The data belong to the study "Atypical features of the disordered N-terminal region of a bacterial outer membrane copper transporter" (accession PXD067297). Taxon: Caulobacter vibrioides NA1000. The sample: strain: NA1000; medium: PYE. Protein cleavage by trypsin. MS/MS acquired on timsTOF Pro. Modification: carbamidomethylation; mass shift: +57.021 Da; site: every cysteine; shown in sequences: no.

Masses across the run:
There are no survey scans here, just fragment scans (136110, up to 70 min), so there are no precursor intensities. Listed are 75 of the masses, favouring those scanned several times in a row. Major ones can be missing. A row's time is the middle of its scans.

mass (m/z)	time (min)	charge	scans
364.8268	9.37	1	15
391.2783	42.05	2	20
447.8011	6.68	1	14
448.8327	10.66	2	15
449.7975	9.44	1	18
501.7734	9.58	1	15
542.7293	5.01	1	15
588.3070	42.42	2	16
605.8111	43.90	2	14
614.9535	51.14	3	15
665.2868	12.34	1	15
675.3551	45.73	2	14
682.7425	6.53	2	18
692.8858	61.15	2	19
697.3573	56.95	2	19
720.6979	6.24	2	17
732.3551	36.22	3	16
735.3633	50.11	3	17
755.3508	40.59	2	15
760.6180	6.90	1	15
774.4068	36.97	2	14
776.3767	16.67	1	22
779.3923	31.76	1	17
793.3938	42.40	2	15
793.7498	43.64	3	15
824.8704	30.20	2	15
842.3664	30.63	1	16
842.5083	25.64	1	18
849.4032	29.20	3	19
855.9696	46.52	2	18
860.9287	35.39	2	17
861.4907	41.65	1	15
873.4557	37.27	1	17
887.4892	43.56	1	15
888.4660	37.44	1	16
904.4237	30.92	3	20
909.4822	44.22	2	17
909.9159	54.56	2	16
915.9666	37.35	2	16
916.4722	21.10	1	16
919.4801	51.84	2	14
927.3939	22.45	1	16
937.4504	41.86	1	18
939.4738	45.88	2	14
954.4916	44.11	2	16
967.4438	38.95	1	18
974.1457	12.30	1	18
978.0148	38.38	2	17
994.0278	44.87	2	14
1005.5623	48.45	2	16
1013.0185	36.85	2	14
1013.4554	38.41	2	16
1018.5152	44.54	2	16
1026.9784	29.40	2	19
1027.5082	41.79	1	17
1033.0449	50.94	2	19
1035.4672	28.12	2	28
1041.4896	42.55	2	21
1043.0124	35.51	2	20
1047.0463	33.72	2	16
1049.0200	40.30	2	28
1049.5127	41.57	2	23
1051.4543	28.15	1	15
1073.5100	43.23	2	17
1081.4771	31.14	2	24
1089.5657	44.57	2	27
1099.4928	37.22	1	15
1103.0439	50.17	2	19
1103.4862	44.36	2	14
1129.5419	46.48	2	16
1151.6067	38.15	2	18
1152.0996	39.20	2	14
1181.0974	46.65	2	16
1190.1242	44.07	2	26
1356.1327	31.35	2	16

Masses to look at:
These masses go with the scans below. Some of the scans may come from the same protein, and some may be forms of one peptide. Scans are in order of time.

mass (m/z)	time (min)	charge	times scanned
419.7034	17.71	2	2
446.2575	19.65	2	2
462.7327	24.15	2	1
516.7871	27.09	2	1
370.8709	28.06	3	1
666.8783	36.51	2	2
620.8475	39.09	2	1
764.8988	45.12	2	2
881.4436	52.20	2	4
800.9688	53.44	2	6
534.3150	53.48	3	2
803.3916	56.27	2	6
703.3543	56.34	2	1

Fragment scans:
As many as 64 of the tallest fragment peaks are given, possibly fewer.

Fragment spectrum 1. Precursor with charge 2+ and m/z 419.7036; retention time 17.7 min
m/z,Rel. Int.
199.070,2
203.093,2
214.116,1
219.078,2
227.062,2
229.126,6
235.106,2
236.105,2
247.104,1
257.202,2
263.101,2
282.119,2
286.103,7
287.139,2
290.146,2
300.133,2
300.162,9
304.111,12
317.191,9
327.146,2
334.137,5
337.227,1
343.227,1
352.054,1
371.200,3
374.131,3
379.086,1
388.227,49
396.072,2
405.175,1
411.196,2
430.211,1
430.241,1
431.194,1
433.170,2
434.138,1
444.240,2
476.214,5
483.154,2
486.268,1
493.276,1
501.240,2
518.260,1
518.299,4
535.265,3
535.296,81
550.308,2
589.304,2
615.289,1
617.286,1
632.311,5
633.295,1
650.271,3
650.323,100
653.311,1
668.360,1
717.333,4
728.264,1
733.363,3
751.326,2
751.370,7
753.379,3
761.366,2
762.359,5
Proposed peptide: STDFAAAR (confidence 0.99)
Source protein: Protein-L-isoaspartate O-methyltransferase (CCNA_01378, A0A0H3C774)
Annotated peaks: y3+ = 317.191 | y4+ = 388.227 | y5+ = 535.296 | y6+ = 650.323 | y7+ = 751.370 | b3+ = 304.111 | y2-NH3+ = 229.126 | y3-NH3+ = 300.162 | y4-NH3+ = 371.200 | y6-H2O+ = 632.311 | y6-NH3+ = 633.295 | y7-H2O+ = 733.363 | b3-H2O+ = 286.103 | b4-H2O+ = 433.170 | precursor-NH3++ = 411.196 | int. AAA = 214.116 | int. DF-CO = 235.106 | int. DF = 263.101 | int. FAA = 290.146 | int. DFA = 334.137 | int. DFAA = 405.175

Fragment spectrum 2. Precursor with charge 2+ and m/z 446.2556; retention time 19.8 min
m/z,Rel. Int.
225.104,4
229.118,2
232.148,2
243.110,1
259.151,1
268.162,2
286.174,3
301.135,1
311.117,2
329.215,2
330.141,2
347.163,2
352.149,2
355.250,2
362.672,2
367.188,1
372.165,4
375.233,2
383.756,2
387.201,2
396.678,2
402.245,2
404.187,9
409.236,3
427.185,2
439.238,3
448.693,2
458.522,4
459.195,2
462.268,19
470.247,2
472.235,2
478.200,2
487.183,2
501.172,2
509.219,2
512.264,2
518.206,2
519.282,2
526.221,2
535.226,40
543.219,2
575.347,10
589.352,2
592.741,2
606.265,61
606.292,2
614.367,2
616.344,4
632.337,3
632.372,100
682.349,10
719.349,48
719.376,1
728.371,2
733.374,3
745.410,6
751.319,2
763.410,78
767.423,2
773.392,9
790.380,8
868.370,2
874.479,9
Proposed peptide: KMGLSVTR (confidence 0.99)
Source protein: Protein-L-isoaspartate O-methyltransferase (CCNA_01378, A0A0H3C774)
Annotated peaks: y3+ = 375.233 | y4+ = 462.268 | y5+ = 575.347 | y6+ = 632.372 | y7+ = 763.410 | b6+ = 616.344 | y6-H2O+ = 614.367 | y7-H2O+ = 745.410 | a2+ = 232.148

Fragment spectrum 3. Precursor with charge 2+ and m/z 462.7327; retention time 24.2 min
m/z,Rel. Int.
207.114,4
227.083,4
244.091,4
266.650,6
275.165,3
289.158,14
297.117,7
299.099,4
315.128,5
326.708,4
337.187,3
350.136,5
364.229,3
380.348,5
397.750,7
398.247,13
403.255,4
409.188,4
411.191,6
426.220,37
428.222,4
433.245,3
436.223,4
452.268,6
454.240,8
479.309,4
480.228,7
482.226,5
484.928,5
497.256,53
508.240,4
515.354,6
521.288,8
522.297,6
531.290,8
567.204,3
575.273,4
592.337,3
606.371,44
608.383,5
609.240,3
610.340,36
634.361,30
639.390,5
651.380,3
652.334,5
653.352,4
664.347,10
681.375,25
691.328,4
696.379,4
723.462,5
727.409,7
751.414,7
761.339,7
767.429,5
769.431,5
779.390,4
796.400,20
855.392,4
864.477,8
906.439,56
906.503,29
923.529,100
Proposed peptide: QDALAHGGR (confidence 0.99)
Source protein: Protein-L-isoaspartate O-methyltransferase (CCNA_01378, A0A0H3C774)
Annotated peaks: y3+ = 289.158 | y4+ = 426.220 | y5+ = 497.256 | y6+ = 610.340 | y7+ = 681.375 | y8+ = 796.400 | b2+ = 244.091 | b3+ = 315.128 | y4-NH3+ = 409.188 | y5-NH3+ = 480.228 | y7-NH3+ = 664.347 | b3-H2O+ = 297.117 | b5-NH3+ = 482.226

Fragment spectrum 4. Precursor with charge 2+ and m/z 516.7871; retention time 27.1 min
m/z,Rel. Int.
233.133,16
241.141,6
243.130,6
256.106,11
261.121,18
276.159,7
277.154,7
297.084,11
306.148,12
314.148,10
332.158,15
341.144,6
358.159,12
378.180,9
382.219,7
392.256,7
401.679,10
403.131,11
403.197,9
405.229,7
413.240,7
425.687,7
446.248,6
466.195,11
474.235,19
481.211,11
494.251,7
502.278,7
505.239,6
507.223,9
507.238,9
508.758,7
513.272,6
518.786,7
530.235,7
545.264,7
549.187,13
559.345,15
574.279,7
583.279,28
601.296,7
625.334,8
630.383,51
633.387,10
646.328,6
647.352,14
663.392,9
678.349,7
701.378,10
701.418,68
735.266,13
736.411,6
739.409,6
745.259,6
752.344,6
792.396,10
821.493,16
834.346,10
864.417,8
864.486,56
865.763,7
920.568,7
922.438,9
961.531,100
Proposed peptide: APYAAAVLEK (confidence 0.99)
Source protein: Protein-L-isoaspartate O-methyltransferase (CCNA_01378, A0A0H3C774)
Annotated peaks: y2+ = 276.159 | y5+ = 559.345 | y6+ = 630.383 | y7+ = 701.418 | y8+ = 864.486 | y9+ = 961.531 | b3+ = 332.158 | b4+ = 403.197 | b5+ = 474.235 | b6+ = 545.264 | b3-H2O+ = 314.148 | b8-H2O+ = 739.409 | int. PY = 261.121 | int. AVLE = 413.240

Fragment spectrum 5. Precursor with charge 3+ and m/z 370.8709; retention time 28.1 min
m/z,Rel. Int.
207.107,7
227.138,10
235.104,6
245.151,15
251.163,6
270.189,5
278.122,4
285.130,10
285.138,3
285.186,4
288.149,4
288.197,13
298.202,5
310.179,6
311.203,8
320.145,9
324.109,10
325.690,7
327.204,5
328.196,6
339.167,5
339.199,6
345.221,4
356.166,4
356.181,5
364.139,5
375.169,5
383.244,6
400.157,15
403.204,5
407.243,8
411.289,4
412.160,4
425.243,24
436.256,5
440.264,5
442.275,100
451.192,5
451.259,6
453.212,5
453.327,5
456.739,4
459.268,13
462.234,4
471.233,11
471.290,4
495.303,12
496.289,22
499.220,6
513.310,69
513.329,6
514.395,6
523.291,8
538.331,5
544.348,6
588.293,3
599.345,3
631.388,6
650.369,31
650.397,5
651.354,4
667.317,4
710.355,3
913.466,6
Proposed peptide: VVDFHAPGLR (confidence 0.99)
Source protein: Sulfotransferase family protein (CCNA_01156, A0A0H3C5R1)
Annotated peaks: y2+ = 288.197 | y3+ = 345.221 | y4+ = 442.275 | y5+ = 513.310 | y6+ = 650.369 | y6++ = 325.690 | y8++ = 456.739 | y2-H2O+ = 270.189 | y3-NH3+ = 328.196 | y4-NH3+ = 425.243 | y5-NH3+ = 496.289 | b8-H2O++ = 403.204 | int. APGL = 339.199 | int. DFH = 400.157

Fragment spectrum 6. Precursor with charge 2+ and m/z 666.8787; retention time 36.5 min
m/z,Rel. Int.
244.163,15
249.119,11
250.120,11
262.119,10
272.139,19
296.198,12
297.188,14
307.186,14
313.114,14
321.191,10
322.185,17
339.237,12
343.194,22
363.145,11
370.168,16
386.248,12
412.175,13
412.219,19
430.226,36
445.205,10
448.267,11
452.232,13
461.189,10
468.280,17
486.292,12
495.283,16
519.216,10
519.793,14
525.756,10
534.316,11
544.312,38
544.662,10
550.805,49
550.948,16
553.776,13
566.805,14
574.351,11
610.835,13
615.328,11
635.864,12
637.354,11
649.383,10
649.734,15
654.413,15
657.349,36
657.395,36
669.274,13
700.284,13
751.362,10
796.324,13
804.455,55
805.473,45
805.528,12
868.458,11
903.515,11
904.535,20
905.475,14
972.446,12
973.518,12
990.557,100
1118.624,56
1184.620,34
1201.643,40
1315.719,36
Proposed peptide: LTQSVFLNSVPK (confidence 0.99)
Source protein: Sulfotransferase family protein (CCNA_01156, A0A0H3C5R1)
Annotated peaks: y2+ = 244.163 | y5+ = 544.312 | y6+ = 657.395 | y7+ = 804.455 | y8+ = 903.515 | y9+ = 990.557 | y10+ = 1118.624 | b3+ = 343.194 | b4+ = 430.226 | y9-NH3+ = 973.518 | y10-H2O++ = 550.805 | y11-H2O+ = 1201.643 | b4-H2O+ = 412.219

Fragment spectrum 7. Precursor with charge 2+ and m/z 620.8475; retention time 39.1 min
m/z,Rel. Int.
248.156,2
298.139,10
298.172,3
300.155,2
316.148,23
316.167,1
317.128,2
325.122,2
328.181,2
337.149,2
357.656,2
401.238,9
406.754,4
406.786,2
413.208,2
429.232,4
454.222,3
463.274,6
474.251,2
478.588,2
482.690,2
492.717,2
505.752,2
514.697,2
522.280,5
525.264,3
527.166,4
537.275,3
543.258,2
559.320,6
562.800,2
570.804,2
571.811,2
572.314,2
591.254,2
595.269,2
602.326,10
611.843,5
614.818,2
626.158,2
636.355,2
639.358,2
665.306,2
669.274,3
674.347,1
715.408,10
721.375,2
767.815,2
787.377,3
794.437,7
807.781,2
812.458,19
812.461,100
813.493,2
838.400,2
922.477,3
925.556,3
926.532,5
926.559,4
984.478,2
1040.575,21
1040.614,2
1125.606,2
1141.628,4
Proposed peptide: VTDLPLQDALR (confidence 0.99)
Source protein: Protein-L-isoaspartate O-methyltransferase (CCNA_01378, A0A0H3C774)
Annotated peaks: y5+ = 602.326 | y6+ = 715.408 | y7+ = 812.461 | y8+ = 925.556 | y8++ = 463.274 | y9+ = 1040.575 | y10+ = 1141.628 | b3+ = 316.148 | b4+ = 429.232 | y7-H2O+ = 794.437 | y10-NH3++ = 562.800 | b3-H2O+ = 298.139 | a4+ = 401.238 | precursor-H2O++ = 611.843 | int. DAL = 300.155 | int. PLQDA = 525.264

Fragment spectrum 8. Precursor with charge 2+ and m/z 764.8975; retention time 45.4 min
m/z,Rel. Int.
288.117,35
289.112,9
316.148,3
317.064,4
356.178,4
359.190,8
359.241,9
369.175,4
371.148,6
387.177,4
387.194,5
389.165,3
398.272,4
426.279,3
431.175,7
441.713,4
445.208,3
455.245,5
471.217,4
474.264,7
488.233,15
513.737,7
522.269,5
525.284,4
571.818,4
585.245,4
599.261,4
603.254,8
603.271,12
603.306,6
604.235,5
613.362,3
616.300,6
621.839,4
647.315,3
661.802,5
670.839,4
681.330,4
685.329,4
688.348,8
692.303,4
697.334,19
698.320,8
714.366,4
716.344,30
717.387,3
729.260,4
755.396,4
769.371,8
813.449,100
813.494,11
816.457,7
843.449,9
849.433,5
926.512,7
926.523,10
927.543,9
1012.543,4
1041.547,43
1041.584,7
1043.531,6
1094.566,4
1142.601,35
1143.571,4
Proposed peptide: TADVTDLPLQ[Deamidated]DALR (confidence 0.99)
Source protein: Protein-L-isoaspartate O-methyltransferase (CCNA_01378, A0A0H3C774)
Annotated peaks: y3+ = 359.241 | y4+ = 474.264 | y5+ = 603.306 | y7+ = 813.449 | y8+ = 926.523 | y9+ = 1041.547 | y10+ = 1142.601 | y13++ = 714.366 | b3+ = 288.117 | b4+ = 387.194 | b5+ = 488.233 | b6+ = 603.254 | b7+ = 716.344 | y8-NH3++ = 455.245 | b4-H2O+ = 369.175 | b6-H2O+ = 585.245 | b7-H2O+ = 698.320 | a4+ = 359.190 | a7+ = 688.348 | int. DVT = 316.148 | int. DVTD = 431.175

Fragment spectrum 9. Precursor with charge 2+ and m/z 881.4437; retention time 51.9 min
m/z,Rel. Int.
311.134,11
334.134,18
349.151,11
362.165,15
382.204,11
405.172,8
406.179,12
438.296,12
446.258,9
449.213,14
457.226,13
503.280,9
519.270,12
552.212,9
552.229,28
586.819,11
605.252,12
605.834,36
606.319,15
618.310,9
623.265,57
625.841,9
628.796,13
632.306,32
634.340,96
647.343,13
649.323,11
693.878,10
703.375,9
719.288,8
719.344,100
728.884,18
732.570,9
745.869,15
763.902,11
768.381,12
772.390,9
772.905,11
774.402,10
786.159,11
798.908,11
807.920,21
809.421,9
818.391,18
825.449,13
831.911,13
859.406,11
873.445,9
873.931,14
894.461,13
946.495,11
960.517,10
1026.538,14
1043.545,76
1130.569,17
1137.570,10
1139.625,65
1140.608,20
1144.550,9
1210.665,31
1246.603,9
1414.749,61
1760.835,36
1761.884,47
Proposed peptide: RAAFDASPPLLAGFEAE (confidence 0.99)
Source protein: Protein-L-isoaspartate O-methyltransferase (CCNA_01378, A0A0H3C774)
Annotated peaks: y5+ = 552.229 | y6+ = 623.265 | y9+ = 946.495 | y10+ = 1043.545 | y11+ = 1130.569 | b4+ = 446.258 | b6+ = 632.306 | b7+ = 719.344 | b9++ = 457.226 | b10+ = 1026.538 | b11+ = 1139.625 | b12+ = 1210.665 | b12++ = 605.834 | b13++ = 634.340 | b14+ = 1414.749 | b15++ = 772.390 | b16++ = 807.920 | y6-H2O+ = 605.252 | b13-NH3++ = 625.841 | b16-H2O++ = 798.908 | precursor+ = 1761.884

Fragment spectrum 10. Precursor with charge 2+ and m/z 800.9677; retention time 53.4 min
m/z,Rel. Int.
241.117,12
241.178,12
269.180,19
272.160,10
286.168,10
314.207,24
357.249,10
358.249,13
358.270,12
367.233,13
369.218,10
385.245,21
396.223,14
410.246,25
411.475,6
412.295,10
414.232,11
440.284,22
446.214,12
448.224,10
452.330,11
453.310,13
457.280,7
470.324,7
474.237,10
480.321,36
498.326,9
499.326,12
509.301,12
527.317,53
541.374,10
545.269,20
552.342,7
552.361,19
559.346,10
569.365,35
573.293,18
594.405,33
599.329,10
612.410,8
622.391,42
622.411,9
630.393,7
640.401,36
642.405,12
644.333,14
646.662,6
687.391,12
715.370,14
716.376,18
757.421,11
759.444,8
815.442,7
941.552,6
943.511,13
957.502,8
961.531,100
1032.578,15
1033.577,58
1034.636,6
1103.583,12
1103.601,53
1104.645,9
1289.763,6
Against scan 4, this peptide measures about 568.36 Da heavier. Recurring here: scan 4's y5+, y6+ and y9+.
Proposed peptide: TVLAIAAPYAAAVLEK (confidence 0.90)
Source protein: Protein-L-isoaspartate O-methyltransferase (CCNA_01378, A0A0H3C774)
Annotated peaks: y5+ = 559.346 | y6+ = 630.393 | y9+ = 961.531 | y10+ = 1032.578 | y11+ = 1103.601 | b3+ = 314.207 | b4+ = 385.245 | b5+ = 498.326 | b6+ = 569.365 | b7+ = 640.401 | y9-H2O+ = 943.511 | b4-H2O+ = 367.233 | b5-H2O+ = 480.321 | b7-H2O+ = 622.391 | a4+ = 357.249 | a6+ = 541.374 | a7+ = 612.410 | int. PYAAA = 474.237

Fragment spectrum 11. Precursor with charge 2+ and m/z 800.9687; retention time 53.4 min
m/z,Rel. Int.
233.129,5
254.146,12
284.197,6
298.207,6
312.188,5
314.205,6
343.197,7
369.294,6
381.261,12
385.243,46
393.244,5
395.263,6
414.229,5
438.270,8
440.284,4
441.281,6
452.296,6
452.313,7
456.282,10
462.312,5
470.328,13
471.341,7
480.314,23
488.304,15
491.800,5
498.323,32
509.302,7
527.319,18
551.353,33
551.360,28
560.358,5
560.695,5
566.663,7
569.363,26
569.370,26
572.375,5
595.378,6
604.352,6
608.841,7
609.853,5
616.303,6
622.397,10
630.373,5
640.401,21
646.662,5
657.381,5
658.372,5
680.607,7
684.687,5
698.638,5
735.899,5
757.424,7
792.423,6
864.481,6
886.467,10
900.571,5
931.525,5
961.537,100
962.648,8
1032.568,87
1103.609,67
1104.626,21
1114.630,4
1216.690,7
Same precursor as scan 10 and at about the same time. Recurring here: scan 10's b3+, b4+, b5+, b6+, b7+, y9+, y10+ and y11+.
Proposed peptide: TVLAIAAPYAAAVLEK (confidence 0.99)
Source protein: Protein-L-isoaspartate O-methyltransferase (CCNA_01378, A0A0H3C774)
Annotated peaks: y4+ = 488.304 | y6+ = 630.373 | y8+ = 864.481 | y9+ = 961.537 | y10+ = 1032.568 | y11+ = 1103.609 | y12+ = 1216.690 | y12++ = 608.841 | b3+ = 314.205 | b4+ = 385.243 | b5+ = 498.323 | b6+ = 569.363 | b7+ = 640.401 | b5-H2O+ = 480.314 | b6-H2O+ = 551.353 | b7-H2O+ = 622.397 | int. VLA = 284.197

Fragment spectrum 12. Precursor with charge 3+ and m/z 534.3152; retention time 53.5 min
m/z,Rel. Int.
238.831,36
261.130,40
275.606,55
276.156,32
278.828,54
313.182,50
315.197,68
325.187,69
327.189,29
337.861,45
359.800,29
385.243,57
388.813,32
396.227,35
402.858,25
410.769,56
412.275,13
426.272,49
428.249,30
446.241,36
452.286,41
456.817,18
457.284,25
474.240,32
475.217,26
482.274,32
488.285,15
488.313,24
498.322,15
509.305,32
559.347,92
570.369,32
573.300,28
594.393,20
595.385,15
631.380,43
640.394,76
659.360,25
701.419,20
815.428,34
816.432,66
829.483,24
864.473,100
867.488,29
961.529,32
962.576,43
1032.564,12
The same neutral mass as scan 11, at another charge and at about the same time. Recurring here: that scan's b4+, b5+, b7+, y4+, y8+, y9+ and y10+.
Proposed peptide: TVLAIAAPYAAAVLEK (confidence 0.99)
Source protein: Protein-L-isoaspartate O-methyltransferase (CCNA_01378, A0A0H3C774)
Annotated peaks: y2+ = 276.156 | y4+ = 488.313 | y5+ = 559.347 | y7+ = 701.419 | y8+ = 864.473 | y9+ = 961.529 | y10+ = 1032.564 | b4+ = 385.243 | b5+ = 498.322 | b7+ = 640.394 | int. PYAAAV = 573.300

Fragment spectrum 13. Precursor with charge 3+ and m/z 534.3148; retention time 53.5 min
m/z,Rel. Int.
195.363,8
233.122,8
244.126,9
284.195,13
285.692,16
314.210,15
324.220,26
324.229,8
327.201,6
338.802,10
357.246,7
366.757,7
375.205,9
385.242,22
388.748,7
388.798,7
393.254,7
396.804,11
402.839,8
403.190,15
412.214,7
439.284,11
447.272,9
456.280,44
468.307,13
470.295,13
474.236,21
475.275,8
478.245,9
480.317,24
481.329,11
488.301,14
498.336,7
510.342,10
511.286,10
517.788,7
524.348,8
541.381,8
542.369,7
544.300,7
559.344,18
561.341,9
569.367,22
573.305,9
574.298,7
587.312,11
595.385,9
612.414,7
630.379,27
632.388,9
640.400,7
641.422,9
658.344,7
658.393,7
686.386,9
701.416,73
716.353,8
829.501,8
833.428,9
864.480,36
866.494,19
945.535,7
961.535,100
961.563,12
Same neutral mass as scan 11, in a different charge state and at about the same time. Recurring here: that scan's b4+, b5+, b6+, b7+, y4+, y6+, y8+ and y9+.
Proposed peptide: TVLAIAAPYAAAVLEK (confidence 0.99)
Source protein: Protein-L-isoaspartate O-methyltransferase (CCNA_01378, A0A0H3C774)
Annotated peaks: y4+ = 488.301 | y5+ = 559.344 | y6+ = 630.379 | y7+ = 701.416 | y8+ = 864.480 | y9+ = 961.535 | b3+ = 314.210 | b4+ = 385.242 | b5+ = 498.336 | b6+ = 569.367 | b7+ = 640.400 | y4-H2O+ = 470.295 | b5-H2O+ = 480.317 | a4+ = 357.246 | int. VLA = 284.195 | int. AIAA = 327.201 | int. PYAAA = 474.236 | int. PYAAAV = 573.305

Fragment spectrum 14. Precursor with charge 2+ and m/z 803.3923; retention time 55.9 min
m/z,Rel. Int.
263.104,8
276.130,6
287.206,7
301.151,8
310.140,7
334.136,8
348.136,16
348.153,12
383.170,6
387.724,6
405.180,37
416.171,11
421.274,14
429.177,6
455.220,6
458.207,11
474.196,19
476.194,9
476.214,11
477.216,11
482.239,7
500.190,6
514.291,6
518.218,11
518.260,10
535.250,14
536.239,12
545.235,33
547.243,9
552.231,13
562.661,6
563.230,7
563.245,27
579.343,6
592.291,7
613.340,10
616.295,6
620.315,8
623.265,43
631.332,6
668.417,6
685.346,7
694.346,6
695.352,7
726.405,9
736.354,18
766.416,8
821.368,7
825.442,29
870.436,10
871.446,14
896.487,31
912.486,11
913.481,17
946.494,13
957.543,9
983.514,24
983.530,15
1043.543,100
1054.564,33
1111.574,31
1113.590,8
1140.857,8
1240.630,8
Compared with scan 9, this peptide measures about 156.10 Da lighter. The peaks in common include scan 9's y5+, y6+, y9+ and y10+. Moved by the same mass: that scan's b6+ to 476.214 (b5+ here), b7+ to 563.245 (b6+ here), b10+ to 870.436 (b9+ here), b11+ to 983.514 (b10+ here), b12+ to 1054.564 (b11+ here).
Proposed peptide: AAFDASPPLLAGFEAE (confidence 0.99)
Source protein: Protein-L-isoaspartate O-methyltransferase (CCNA_01378, A0A0H3C774)
Annotated peaks: y3+ = 348.136 | y5+ = 552.231 | y6+ = 623.265 | y7+ = 736.354 | y9+ = 946.494 | y10+ = 1043.543 | b4+ = 405.180 | b5+ = 476.214 | b6+ = 563.245 | b9+ = 870.436 | b10+ = 983.514 | b11+ = 1054.564 | b12+ = 1111.574 | b5-H2O+ = 458.207 | b6-H2O+ = 545.235 | b13-H2O+ = 1240.630 | a6+ = 535.250 | int. FD = 263.104 | int. FEA = 348.153

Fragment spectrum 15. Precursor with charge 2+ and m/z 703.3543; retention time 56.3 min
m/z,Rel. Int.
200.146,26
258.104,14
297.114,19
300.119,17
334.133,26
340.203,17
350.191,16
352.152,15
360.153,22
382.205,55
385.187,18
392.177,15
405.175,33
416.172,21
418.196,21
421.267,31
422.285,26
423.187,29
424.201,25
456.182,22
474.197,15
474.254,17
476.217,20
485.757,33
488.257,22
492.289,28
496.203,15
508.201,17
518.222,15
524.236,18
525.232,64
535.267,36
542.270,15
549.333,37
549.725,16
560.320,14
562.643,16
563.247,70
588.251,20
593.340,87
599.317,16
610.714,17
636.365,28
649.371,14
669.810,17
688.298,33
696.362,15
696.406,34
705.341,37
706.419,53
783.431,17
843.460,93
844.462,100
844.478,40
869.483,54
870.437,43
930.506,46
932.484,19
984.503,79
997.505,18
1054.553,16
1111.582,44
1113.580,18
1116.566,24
Against scan 14, the neutral mass is about 200.08 Da lighter. The peaks in common include that scan's b4+, b5+, b6+, b9+, b11+ and b12+. Moved by the same mass: that scan's y5+ to 352.152 (y3+ here), y6+ to 423.187 (y4+ here), y10+ to 843.460 (y8+ here).
Proposed peptide: AAFDASPPLLAGFE (confidence 0.99)
Source protein: Protein-L-isoaspartate O-methyltransferase (CCNA_01378, A0A0H3C774)
Annotated peaks: y3+ = 352.152 | y4+ = 423.187 | y8+ = 843.460 | y9+ = 930.506 | y11+ = 1116.566 | b4+ = 405.175 | b5+ = 476.217 | b6+ = 563.247 | b9+ = 870.437 | b11+ = 1054.553 | b12+ = 1111.582 | y8+ isotope = 844.462

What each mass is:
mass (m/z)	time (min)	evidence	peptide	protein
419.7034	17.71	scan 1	STDFAAAR	Protein-L-isoaspartate O-methyltransferase (A0A0H3C774)
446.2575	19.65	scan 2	KMGLSVTR	Protein-L-isoaspartate O-methyltransferase (A0A0H3C774)
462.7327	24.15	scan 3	QDALAHGGR	Protein-L-isoaspartate O-methyltransferase (A0A0H3C774)
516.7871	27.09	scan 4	APYAAAVLEK	Protein-L-isoaspartate O-methyltransferase (A0A0H3C774)
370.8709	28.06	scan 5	VVDFHAPGLR	Sulfotransferase family protein (A0A0H3C5R1)
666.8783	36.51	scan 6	LTQSVFLNSVPK	Sulfotransferase family protein (A0A0H3C5R1)
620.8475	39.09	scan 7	VTDLPLQDALR	Protein-L-isoaspartate O-methyltransferase (A0A0H3C774)
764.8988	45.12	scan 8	TADVTDLPLQ[Deamidated]DALR	Protein-L-isoaspartate O-methyltransferase (A0A0H3C774)
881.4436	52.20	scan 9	RAAFDASPPLLAGFEAE	Protein-L-isoaspartate O-methyltransferase (A0A0H3C774)
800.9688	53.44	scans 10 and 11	TVLAIAAPYAAAVLEK	Protein-L-isoaspartate O-methyltransferase (A0A0H3C774)
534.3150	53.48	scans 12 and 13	TVLAIAAPYAAAVLEK	Protein-L-isoaspartate O-methyltransferase (A0A0H3C774)
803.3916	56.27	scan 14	AAFDASPPLLAGFEAE	Protein-L-isoaspartate O-methyltransferase (A0A0H3C774)
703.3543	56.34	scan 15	AAFDASPPLLAGFE	Protein-L-isoaspartate O-methyltransferase (A0A0H3C774)

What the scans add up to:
- Scans 1, 2, 3, 4, 7, 8, 9, 10, 11, 12, 13, 14 and 15: 10 peptides of Protein-L-isoaspartate O-methyltransferase (CCNA_01378, A0A0H3C774). These scans cover residues 2-9, 19-32, 82-104, 135-143 and 169-185 of its 190 residues.
- Scans 5 and 6: 2 peptides of Sulfotransferase family protein (CCNA_01156, A0A0H3C5R1). These scans cover residues 24-35 and 246-255 of its 261 residues.